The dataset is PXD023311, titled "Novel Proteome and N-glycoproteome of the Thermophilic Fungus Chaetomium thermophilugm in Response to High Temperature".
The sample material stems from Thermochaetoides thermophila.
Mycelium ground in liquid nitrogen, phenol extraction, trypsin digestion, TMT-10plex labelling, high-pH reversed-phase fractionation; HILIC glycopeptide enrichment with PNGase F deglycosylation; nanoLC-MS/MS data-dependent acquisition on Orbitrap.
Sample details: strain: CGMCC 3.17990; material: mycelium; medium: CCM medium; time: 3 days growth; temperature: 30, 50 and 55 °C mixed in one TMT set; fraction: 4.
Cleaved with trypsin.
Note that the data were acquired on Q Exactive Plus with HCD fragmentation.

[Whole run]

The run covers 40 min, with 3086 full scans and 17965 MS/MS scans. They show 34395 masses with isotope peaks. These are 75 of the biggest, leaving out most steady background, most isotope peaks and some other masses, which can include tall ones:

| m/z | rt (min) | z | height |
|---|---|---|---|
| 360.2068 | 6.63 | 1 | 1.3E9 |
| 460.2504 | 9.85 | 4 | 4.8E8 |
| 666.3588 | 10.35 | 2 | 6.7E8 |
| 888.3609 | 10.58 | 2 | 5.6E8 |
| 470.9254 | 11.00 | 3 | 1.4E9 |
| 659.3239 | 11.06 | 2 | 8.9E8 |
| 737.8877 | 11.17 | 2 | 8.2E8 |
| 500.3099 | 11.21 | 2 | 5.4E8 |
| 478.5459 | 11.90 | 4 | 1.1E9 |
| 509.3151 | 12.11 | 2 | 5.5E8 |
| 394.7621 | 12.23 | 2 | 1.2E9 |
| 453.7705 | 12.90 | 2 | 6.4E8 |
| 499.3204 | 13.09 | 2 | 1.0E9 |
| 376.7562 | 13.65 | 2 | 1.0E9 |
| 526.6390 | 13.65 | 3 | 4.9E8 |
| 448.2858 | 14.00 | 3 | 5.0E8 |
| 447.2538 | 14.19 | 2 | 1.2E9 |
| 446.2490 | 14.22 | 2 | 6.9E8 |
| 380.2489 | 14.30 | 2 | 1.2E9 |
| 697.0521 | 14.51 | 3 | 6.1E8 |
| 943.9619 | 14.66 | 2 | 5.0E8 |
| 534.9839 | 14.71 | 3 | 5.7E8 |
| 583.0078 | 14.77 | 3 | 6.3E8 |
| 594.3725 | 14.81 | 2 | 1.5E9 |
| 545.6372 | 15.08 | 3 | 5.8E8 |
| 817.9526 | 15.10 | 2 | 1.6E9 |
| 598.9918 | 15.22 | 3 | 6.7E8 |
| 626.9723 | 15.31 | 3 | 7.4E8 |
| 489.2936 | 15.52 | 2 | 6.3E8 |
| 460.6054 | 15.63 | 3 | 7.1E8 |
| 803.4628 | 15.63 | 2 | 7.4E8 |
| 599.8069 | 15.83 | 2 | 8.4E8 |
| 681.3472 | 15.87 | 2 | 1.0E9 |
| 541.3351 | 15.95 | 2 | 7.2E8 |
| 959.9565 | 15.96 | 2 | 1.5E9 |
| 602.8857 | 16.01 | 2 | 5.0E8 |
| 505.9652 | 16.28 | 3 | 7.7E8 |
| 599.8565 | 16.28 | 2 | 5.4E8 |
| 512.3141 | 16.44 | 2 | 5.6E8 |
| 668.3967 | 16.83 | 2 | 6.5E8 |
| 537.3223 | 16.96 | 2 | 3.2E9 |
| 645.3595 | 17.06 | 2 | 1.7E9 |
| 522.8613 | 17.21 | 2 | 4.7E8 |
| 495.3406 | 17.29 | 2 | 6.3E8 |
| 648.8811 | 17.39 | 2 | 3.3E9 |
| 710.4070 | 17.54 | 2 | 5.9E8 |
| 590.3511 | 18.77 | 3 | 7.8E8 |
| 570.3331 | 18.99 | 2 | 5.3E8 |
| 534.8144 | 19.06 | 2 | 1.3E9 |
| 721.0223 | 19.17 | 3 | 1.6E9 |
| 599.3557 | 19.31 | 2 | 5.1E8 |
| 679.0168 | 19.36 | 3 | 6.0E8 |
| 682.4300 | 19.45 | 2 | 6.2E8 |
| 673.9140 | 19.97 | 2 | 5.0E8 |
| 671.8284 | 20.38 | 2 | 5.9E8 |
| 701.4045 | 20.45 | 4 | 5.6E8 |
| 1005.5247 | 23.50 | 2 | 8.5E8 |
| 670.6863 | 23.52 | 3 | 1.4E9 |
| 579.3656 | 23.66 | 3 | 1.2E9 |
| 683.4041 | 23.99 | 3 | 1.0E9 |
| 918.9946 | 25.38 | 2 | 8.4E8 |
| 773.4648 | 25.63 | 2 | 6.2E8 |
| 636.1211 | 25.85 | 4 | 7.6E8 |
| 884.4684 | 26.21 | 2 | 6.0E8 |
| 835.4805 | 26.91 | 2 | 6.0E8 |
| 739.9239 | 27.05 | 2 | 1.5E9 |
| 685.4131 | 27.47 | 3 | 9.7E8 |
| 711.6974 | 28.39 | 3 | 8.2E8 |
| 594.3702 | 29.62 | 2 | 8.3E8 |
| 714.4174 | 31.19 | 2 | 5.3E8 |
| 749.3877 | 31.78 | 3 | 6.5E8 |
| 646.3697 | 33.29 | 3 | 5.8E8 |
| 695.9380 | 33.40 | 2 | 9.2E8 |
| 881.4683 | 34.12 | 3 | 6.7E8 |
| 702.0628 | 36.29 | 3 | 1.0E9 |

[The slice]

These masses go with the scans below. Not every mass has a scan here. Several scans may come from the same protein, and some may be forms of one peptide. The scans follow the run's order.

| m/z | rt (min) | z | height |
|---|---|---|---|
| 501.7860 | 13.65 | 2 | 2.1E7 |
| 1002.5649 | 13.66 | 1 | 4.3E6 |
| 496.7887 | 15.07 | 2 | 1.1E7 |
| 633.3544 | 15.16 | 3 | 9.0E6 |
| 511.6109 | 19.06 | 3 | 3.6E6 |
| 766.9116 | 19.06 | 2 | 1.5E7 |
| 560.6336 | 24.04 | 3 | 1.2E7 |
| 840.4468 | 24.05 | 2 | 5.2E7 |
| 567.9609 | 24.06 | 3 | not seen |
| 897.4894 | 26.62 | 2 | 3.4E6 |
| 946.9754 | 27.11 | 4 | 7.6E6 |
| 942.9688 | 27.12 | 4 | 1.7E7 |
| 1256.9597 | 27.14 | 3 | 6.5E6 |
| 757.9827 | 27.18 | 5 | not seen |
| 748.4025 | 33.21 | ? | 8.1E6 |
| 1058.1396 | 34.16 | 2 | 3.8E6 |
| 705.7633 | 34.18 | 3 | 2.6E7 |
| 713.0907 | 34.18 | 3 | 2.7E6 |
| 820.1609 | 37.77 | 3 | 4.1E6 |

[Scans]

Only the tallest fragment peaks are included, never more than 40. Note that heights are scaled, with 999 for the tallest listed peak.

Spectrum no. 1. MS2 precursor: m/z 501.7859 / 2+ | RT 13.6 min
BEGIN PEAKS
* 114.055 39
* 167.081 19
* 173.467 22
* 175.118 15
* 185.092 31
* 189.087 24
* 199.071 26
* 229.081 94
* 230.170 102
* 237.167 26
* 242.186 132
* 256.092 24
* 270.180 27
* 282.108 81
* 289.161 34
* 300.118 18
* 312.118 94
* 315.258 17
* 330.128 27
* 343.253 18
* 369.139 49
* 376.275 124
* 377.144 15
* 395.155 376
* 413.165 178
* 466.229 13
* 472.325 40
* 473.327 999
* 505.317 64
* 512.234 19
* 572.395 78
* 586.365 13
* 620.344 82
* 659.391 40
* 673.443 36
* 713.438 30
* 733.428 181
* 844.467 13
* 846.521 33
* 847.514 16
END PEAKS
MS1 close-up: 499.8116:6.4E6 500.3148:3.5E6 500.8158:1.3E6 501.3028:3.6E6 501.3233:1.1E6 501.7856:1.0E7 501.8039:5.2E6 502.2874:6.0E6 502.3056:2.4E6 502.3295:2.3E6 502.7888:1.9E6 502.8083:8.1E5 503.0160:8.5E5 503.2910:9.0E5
Peptide call: [+42.0106]-ADTTVPK[+229.1629] [99%]
Assigned peaks: y1 376.275, y2 473.327, y3 572.395, y4 673.443, b1 114.055, b2 229.081, b3 330.128, b3-H2O 312.118, b4-H2O 413.165, b5-H2O 512.234, cleaved tag 230.170

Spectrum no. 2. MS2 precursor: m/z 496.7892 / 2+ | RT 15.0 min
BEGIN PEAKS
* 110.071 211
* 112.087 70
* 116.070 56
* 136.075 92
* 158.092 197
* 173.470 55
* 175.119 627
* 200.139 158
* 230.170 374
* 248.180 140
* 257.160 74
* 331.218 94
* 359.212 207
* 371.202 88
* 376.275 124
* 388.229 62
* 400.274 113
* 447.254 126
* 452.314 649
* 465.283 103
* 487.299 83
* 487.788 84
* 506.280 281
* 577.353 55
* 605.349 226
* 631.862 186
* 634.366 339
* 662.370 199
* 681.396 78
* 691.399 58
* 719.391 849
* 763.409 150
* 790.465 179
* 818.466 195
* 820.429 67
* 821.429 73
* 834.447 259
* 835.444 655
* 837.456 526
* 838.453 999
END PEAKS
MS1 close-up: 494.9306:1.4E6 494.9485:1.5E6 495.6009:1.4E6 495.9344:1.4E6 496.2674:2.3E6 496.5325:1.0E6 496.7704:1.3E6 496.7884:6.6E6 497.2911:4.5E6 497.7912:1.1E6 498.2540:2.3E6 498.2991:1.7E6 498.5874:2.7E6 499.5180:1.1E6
Peptide call: [+229.1629]-EFVGGVR [99%]
Assigned peaks: y1 175.119, y4 388.229, y5 487.299, y6 634.366, b1 359.212, b2 506.280, b3 605.349, b4 662.370, b5 719.391, b6 818.466, y1-NH3 158.092, y2-NH3 257.160, y4-NH3 371.202, a1 331.218, a3 577.353, a5 691.399, a6 790.465, prec-H2O^2 487.788, immonium R-NH3 112.087, cleaved tag 230.170

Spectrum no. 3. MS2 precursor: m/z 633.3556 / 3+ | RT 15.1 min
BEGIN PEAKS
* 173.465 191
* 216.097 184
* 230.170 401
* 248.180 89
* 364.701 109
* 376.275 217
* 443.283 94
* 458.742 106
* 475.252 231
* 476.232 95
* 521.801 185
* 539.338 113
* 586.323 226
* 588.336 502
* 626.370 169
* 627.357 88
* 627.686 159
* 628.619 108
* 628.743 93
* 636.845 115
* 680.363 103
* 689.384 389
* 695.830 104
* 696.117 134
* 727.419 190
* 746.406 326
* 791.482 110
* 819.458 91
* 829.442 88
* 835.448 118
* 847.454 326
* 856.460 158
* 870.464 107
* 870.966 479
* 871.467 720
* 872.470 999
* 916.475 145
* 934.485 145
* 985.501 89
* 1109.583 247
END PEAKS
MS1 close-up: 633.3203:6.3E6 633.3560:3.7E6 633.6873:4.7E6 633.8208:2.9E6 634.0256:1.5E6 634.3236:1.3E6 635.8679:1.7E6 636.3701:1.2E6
Peptide call: [+229.1629]-K[+229.1629]YYEETSYK[+229.1629] [99%]
Assigned peaks: y1 376.275, y2 539.338, y3 626.370, y4 727.419, y5 856.460, y6 985.501, b4^2 521.801, b5^2 586.323, b6^2 636.845, b7^2 680.363, cleaved tag 230.170

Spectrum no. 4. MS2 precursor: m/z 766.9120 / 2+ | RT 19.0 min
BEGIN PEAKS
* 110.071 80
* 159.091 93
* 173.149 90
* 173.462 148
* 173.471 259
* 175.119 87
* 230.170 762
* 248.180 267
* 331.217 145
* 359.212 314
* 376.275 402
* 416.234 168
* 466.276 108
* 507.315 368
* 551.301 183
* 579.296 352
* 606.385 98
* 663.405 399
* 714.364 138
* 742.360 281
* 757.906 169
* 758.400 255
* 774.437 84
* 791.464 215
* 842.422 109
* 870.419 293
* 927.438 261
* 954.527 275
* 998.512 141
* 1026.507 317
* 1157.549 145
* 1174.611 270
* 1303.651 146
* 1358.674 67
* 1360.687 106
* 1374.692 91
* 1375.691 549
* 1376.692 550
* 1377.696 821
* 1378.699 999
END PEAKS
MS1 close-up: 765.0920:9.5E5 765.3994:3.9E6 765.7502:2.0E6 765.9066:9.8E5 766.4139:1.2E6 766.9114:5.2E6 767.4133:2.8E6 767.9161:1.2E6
Peptide call: [+229.1629]-EGYYQGVMK[+229.1629] [99%]
Assigned peaks: y1 376.275, y2 507.315, y3 606.385, y4 663.405, y5 791.464, y6 954.527, y8 1174.611, b1 359.212, b2 416.234, b3 579.296, b4 742.360, b5 870.419, b6 927.438, b7 1026.507, b8 1157.549, y5-NH3 774.437, a1 331.217, a3 551.301, a4 714.364, a5 842.422, a7 998.512, prec-H2O^2 757.906, prec-NH3^2 758.400, cleaved tag 230.170

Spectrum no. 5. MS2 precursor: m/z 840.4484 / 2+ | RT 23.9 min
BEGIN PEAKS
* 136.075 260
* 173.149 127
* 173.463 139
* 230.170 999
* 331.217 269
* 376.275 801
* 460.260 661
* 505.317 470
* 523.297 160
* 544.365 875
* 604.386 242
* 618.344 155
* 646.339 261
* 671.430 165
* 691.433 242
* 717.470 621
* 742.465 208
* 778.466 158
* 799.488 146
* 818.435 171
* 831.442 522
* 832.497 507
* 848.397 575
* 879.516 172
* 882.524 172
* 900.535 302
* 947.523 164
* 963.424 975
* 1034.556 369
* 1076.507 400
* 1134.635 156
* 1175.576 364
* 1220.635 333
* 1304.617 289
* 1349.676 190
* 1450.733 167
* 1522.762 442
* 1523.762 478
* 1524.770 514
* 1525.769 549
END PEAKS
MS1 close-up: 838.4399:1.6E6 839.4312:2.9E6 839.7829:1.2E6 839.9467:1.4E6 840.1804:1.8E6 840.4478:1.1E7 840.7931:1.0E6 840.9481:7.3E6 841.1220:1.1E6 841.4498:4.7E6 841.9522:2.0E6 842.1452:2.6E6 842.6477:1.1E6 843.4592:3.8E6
Peptide call: [+229.1629]-TEWSDDLVEK[+229.1629] [99%]
Assigned peaks: y1 376.275, y2 505.317, y3 604.386, y4 717.470, y5 832.497, y6 947.523, y7 1034.556, y8 1220.635, y9 1349.676, b1 331.217, b2 460.260, b3 646.339, b5 848.397, b6 963.424, b7 1076.507, b8 1175.576, b9 1304.617, a3 618.344, prec-H2O^2 831.442, cleaved tag 230.170

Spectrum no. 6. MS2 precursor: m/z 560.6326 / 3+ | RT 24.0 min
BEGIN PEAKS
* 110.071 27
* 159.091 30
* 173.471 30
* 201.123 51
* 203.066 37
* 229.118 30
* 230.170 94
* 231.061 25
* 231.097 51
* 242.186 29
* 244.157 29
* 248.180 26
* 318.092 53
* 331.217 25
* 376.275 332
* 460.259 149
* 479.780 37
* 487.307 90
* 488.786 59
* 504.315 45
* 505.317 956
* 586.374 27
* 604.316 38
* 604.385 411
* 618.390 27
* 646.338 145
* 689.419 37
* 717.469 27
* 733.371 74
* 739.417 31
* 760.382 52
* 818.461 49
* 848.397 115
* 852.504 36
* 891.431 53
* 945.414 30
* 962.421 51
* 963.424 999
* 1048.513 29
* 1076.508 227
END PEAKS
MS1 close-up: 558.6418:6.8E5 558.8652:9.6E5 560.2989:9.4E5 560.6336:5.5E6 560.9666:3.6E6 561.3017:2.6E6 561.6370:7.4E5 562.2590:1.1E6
Same neutral mass as scan 5, at another charge and at about the same time. Shared peaks include that scan's b3, b5, b6, b7, y1, y2, y3 and y4.
Peptide call: [+229.1629]-TEWSDDLVEK[+229.1629] [99%]
Assigned peaks: y1 376.275, y2 505.317, y3 604.385, y4 717.469, b1 331.217, b2 460.259, b3 646.338, b4 733.371, b5 848.397, b6 963.424, b7 1076.508, y2-H2O 487.307, y2-H2O^2 244.157, y3-H2O 586.374, b6-H2O 945.414, a7 1048.513, DL-CO internal 201.123, SD internal 203.066, DL internal 229.118, DD internal 231.061, SDD internal 318.092, immonium W 159.091, cleaved tag 230.170

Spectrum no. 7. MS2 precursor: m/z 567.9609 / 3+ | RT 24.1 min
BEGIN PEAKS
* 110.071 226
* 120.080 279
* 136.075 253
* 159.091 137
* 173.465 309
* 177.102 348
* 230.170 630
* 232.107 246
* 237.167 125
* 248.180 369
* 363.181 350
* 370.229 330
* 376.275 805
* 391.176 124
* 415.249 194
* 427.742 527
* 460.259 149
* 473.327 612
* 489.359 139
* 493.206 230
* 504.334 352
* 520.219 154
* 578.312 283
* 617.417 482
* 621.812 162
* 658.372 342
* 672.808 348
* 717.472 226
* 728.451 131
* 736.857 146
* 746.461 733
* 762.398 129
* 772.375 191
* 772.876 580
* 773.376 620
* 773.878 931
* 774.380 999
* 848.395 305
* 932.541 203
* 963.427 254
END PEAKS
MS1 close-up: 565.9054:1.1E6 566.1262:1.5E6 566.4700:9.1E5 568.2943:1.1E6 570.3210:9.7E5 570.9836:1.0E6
Peptide call: [+229.1629]-TEWSDDLVEK[+229.1629] with a sodium ion in place of a proton (+21.982 Da); the site is not settled [35%]; or none of these [65%]
Assigned peaks: y1 376.275, y4 717.472, y5^2 427.742, y8^2 621.812, b2 460.259, b5 848.395, immonium W 159.091, cleaved tag 230.170

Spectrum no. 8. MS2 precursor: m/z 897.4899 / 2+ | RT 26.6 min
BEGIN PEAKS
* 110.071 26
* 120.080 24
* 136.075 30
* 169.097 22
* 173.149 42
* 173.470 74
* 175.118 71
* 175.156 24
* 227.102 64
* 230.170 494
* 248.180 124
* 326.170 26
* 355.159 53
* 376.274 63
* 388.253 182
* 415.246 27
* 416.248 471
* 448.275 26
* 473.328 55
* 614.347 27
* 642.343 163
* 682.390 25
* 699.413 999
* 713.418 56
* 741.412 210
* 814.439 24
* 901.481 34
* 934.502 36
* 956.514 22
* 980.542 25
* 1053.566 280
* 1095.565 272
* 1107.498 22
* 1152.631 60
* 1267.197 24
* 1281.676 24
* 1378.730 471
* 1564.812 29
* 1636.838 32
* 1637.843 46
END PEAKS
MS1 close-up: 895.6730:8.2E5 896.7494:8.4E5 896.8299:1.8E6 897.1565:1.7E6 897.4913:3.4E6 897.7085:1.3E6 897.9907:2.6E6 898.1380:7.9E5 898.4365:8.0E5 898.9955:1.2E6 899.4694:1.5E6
Peptide call: [+229.1629]-WPEVPAADPALTAAR [99%]
Assigned peaks: y1 175.118, y7 699.413, y8 814.439, y10 956.514, y11 1053.566, y12 1152.631, y13 1281.676, y14 1378.730, b1 416.248, b3 642.343, b4 741.412, b7 980.542, b8 1095.565, y7-NH3 682.390, a1 388.253, a3 614.347, a4 713.418, PA internal 169.097, PE internal 227.102, PEV internal 326.170, PAAD internal 355.159, cleaved tag 230.170

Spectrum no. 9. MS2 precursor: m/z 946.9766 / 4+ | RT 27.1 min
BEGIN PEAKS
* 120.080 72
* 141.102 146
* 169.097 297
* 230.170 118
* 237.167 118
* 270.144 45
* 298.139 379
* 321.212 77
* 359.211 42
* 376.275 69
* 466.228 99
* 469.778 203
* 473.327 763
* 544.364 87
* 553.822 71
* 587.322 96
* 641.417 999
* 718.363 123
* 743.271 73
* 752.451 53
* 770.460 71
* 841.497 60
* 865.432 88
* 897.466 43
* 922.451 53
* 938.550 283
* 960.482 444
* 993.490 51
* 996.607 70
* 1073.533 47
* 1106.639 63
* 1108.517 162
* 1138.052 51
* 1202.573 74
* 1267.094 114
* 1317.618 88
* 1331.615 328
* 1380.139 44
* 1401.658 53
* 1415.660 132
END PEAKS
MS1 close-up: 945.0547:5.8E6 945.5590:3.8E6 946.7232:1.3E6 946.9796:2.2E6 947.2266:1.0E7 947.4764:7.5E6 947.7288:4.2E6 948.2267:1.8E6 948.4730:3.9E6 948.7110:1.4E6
Peptide call: [+229.1629]-EVEMFGADFSGYK[+229.1629]PEEEEEP[+15.9949]APAEPAPK[+229.1629] as its M+1 isotope [85%]; or none of these [15%]
Assigned peaks: y1 376.275, y2 473.327, y2^2 237.167, y3 544.364, y4 641.417, y4^2 321.212, y5 770.460, y6 841.497, y7 938.550, y7^2 469.778, b1 359.211, b3 587.322, b4 718.363, b5 865.432, b6 922.451, b7 993.490, b8 1108.517, b13^2 960.482, b15^2 1073.533, b16^2 1138.052, b17^2 1202.573, b18^2 1267.094, b19^2 1331.615, y5-H2O 752.451, AP-CO internal 141.102, AP internal 169.097, PAE internal 298.139, PAEPA internal 466.228, PEEEEE internal 743.271, immonium F 120.080, cleaved tag 230.170

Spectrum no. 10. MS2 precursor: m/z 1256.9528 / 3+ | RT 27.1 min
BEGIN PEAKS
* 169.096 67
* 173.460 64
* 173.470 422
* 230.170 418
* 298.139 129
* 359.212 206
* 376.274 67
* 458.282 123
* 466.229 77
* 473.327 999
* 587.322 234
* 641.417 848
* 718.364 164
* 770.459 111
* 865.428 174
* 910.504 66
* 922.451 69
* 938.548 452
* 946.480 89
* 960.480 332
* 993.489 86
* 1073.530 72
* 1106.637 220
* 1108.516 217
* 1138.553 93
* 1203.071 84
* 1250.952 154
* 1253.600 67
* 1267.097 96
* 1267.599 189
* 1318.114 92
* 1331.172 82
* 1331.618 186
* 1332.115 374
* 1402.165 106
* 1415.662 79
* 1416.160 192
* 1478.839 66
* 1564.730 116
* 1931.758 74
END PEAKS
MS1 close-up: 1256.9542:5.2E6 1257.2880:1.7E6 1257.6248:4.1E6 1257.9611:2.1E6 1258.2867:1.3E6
Peptide call: [+229.1629]-EVEMFGADFSGYK[+229.1629]PEEEEEPAPAEPAPK[+229.1629] as its M+1 isotope [99%]
Assigned peaks: y1 376.274, y2 473.327, y4 641.417, y5 770.459, y7 938.548, y9 1106.637, b1 359.212, b2 458.282, b3 587.322, b4 718.364, b5 865.428, b6 922.451, b7 993.489, b8 1108.516, b13^2 960.480, b15^2 1073.530, b18^2 1267.097, b19^2 1331.618, b21^2 1415.662, prec-NH3^3 1250.952, PA internal 169.096, EPA internal 298.139, PAPAE internal 466.229, cleaved tag 230.170, b18^2+i 1267.599, b19^2+i 1332.115, b21^2+i 1416.160

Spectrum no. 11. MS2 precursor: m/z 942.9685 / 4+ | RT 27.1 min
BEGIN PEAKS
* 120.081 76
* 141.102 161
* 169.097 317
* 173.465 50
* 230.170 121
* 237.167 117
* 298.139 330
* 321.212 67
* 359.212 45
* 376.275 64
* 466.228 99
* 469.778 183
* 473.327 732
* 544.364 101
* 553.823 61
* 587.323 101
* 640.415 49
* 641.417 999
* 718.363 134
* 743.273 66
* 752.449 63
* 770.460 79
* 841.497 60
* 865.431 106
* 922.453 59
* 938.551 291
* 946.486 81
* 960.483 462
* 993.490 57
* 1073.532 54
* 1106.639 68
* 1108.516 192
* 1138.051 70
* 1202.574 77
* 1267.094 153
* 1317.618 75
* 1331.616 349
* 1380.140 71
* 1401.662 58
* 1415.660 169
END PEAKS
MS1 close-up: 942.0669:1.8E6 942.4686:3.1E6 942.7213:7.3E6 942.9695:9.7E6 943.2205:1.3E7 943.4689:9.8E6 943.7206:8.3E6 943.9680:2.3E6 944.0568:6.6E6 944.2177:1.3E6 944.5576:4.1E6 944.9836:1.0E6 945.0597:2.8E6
Peptide call: [+229.1629]-EVEMFGADFSGYK[+229.1629]PEEEEEPAPAEPAPK[+229.1629] as its M+1 isotope [99%]
Assigned peaks: y1 376.275, y2 473.327, y2^2 237.167, y3 544.364, y4 641.417, y4^2 321.212, y5 770.460, y6 841.497, y7 938.551, y7^2 469.778, y9 1106.639, y9^2 553.823, b1 359.212, b3 587.323, b4 718.363, b5 865.431, b6 922.453, b7 993.490, b8 1108.516, b13^2 960.483, b15^2 1073.532, b16^2 1138.051, b17^2 1202.574, b18^2 1267.094, b19^2 1331.616, b20^2 1380.140, b21^2 1415.660, y5-H2O 752.449, PA-CO internal 141.102, PA internal 169.097, EPA internal 298.139, PAPAE internal 466.228, PEEEEE internal 743.273, immonium F 120.081, cleaved tag 230.170

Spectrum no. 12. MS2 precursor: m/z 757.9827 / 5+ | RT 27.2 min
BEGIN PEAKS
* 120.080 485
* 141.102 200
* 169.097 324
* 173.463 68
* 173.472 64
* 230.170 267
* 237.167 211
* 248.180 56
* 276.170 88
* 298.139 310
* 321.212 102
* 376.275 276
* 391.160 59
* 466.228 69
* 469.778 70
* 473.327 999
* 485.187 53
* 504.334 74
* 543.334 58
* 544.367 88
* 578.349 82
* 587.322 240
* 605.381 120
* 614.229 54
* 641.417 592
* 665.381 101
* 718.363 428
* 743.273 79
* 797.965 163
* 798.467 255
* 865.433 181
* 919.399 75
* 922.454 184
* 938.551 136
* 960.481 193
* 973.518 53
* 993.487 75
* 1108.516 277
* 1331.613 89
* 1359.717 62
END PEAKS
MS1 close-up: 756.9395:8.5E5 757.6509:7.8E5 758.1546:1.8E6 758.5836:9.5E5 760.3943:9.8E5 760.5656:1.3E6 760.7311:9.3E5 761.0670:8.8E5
Peptide call: [+229.1629]-EVEMFGADFSGYK[+229.1629]PEEEEEP[+15.9949]APAEPAPK[+229.1629] as its M+2 isotope [75%]; or [+229.1629]-EVEMFGADFSGYK[+229.1629]P[+15.9949]EEEEEPAPAEPAPK[+229.1629] as its M+2 isotope [10%]
Positional isomers that this scan does not fully resolve.
Assigned peaks, taking the likeliest candidate: y1 376.275, y2 473.327, y2^2 237.167, y3 544.367, y4 641.417, y4^2 321.212, y7 938.551, y7^2 469.778, b3 587.322, b4 718.363, b5 865.433, b6 922.454, b7 993.487, b8 1108.516, b13^2 960.481, b19^2 1331.613, AP-CO internal 141.102, AP internal 169.097, PAE internal 298.139, FGAD internal 391.160, PAEPA internal 466.228, PEEE internal 485.187, GYK[+229.1629] internal 578.349, PEEEE internal 614.229, SGYK[+229.1629] internal 665.381, PEEEEE internal 743.273, immonium F 120.080, cleaved tag 230.170

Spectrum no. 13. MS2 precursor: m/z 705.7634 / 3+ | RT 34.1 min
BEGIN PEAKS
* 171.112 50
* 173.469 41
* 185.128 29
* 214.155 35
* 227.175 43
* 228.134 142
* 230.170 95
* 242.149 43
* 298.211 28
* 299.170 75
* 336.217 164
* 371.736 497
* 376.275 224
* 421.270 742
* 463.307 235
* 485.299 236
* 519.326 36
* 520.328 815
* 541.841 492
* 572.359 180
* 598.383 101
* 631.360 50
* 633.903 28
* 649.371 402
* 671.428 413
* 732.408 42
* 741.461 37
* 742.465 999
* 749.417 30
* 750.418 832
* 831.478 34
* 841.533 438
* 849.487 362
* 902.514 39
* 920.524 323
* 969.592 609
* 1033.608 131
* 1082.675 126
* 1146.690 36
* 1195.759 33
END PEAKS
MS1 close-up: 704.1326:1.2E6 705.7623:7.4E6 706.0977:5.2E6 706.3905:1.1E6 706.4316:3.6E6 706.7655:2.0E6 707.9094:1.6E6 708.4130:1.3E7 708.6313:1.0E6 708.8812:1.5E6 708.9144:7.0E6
Peptide call: [+229.1629]-TAGLVAVQILAVTEGSK[+229.1629] [99%]
Assigned peaks: y1 376.275, y2 463.307, y3 520.328, y4 649.371, y5 750.418, y6 849.487, y7 920.524, y8 1033.608, y9 1146.690, b4 572.359, b5 671.428, b6 742.465, b7 841.533, b8 969.592, b9 1082.675, b10 1195.759, y4-H2O 631.360, y5-H2O 732.408, y6-H2O 831.478, y7-H2O 902.514, GL internal 171.112, LA internal 185.128, QI-CO internal 214.155, IL internal 227.175, VQ internal 228.134, QI internal 242.149, ILA internal 298.211, AVQ internal 299.170, cleaved tag 230.170

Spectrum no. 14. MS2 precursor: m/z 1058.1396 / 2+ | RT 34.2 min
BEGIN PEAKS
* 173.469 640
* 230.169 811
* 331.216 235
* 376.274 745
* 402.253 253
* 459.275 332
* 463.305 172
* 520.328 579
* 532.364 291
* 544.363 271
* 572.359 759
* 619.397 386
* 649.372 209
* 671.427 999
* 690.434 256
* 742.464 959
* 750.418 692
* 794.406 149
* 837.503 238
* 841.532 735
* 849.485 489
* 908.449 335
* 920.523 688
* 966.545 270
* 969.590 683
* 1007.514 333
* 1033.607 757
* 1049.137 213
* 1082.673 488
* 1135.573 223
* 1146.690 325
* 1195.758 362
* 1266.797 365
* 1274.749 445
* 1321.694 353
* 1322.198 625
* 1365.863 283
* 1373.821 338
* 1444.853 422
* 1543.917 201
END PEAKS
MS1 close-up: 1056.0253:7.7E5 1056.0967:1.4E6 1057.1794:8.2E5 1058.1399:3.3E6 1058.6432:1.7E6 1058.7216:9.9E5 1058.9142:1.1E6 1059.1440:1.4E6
The same neutral mass as scan 13, at another charge and at about the same time. Shared peaks include that scan's y2, y3, y4, y5, y6, y7, y8 and y9.
Peptide call: [+229.1629]-TAGLVAVQILAVTEGSK[+229.1629] [99%]
Assigned peaks: y1 376.274, y2 463.305, y3 520.328, y4 649.372, y5 750.418, y6 849.485, y7 920.523, y8 1033.607, y9 1146.690, y10 1274.749, y11 1373.821, y12 1444.853, y13 1543.917, b1 331.216, b2 402.253, b3 459.275, b4 572.359, b5 671.427, b6 742.464, b7 841.532, b8 969.590, b9 1082.673, b10 1195.758, b11 1266.797, b12 1365.863, a4 544.363, prec-H2O^2 1049.137, cleaved tag 230.169

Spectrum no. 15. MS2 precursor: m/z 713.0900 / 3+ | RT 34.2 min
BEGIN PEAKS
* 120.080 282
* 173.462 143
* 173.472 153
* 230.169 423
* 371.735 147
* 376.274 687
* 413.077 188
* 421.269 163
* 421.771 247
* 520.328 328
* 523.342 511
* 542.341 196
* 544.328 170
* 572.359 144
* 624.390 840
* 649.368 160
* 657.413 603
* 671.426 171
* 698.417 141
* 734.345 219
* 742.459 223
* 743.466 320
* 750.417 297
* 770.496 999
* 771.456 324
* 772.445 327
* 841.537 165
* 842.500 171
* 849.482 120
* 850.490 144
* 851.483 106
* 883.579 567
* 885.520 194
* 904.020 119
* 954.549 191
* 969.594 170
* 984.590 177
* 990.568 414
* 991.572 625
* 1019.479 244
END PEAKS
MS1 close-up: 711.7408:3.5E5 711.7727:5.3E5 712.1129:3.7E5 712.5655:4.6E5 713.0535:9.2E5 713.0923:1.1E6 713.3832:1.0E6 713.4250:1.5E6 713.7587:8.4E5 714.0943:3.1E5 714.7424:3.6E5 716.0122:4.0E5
Peptide call: none found

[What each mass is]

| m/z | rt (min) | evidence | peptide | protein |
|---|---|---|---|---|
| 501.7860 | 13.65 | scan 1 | [+42.0106]-ADTTVPK[+229.1629] | leucine--tRNA ligase (G0S1Z5) |
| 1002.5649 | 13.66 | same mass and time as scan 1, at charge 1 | [+42.0106]-ADTTVPK[+229.1629] | leucine--tRNA ligase (G0S1Z5) |
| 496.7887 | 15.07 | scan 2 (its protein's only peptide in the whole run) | [+229.1629]-EFVGGVR | WH2 domain-containing protein (G0SEX5) (rests on one peptide) |
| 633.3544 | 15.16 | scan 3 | [+229.1629]-K[+229.1629]YYEETSYK[+229.1629] | leucine--tRNA ligase (G0S1Z5) |
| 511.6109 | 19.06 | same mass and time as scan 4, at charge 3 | [+229.1629]-EGYYQGVMK[+229.1629] | leucine--tRNA ligase (G0S1Z5) |
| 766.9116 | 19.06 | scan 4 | [+229.1629]-EGYYQGVMK[+229.1629] | leucine--tRNA ligase (G0S1Z5) |
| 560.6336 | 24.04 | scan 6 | [+229.1629]-TEWSDDLVEK[+229.1629] | leucine--tRNA ligase (G0S1Z5) |
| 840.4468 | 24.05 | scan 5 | [+229.1629]-TEWSDDLVEK[+229.1629] | leucine--tRNA ligase (G0S1Z5) |
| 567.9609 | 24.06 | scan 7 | [+229.1629]-TEWSDDLVEK[+229.1629] + a sodium ion in place of a proton (+21.982 Da) (site open) (only a guess) | leucine--tRNA ligase (G0S1Z5), if the peptide is right |
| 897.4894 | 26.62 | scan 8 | [+229.1629]-WPEVPAADPALTAAR | leucine--tRNA ligase (G0S1Z5) |
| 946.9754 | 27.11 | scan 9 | [+229.1629]-EVEMFGADFSGYK[+229.1629]PEEEEEP[+15.9949]APAEPAPK[+229.1629] as its M+1 isotope | leucine--tRNA ligase (G0S1Z5) |
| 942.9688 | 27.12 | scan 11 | [+229.1629]-EVEMFGADFSGYK[+229.1629]PEEEEEPAPAEPAPK[+229.1629] as its M+1 isotope | leucine--tRNA ligase (G0S1Z5) |
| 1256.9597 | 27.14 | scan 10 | [+229.1629]-EVEMFGADFSGYK[+229.1629]PEEEEEPAPAEPAPK[+229.1629] as its M+1 isotope | leucine--tRNA ligase (G0S1Z5) |
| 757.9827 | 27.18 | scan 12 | [+229.1629]-EVEMFGADFSGYK[+229.1629]PEEEEEP[+15.9949]APAEPAPK[+229.1629] as its M+2 isotope (site uncertain) | leucine--tRNA ligase (G0S1Z5) |
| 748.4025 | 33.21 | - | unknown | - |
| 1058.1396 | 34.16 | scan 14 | [+229.1629]-TAGLVAVQILAVTEGSK[+229.1629] | leucine--tRNA ligase (G0S1Z5) |
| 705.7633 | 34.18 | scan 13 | [+229.1629]-TAGLVAVQILAVTEGSK[+229.1629] | leucine--tRNA ligase (G0S1Z5) |
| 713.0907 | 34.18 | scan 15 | unknown | - |
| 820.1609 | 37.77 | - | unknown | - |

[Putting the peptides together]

- Scans 1, 3, 4, 5, 6, 8, 9, 10, 11, 12, 13 and 14: 7 peptides of leucine--tRNA ligase (CTHT_0015400, G0S1Z5, Chaetomium thermophilum). These scans cover residues 2-8, 135-162, 501-509, 677-686, 846-854, 925-939 and 1069-1085 of its 1121 residues. Scan 7 may belong here too.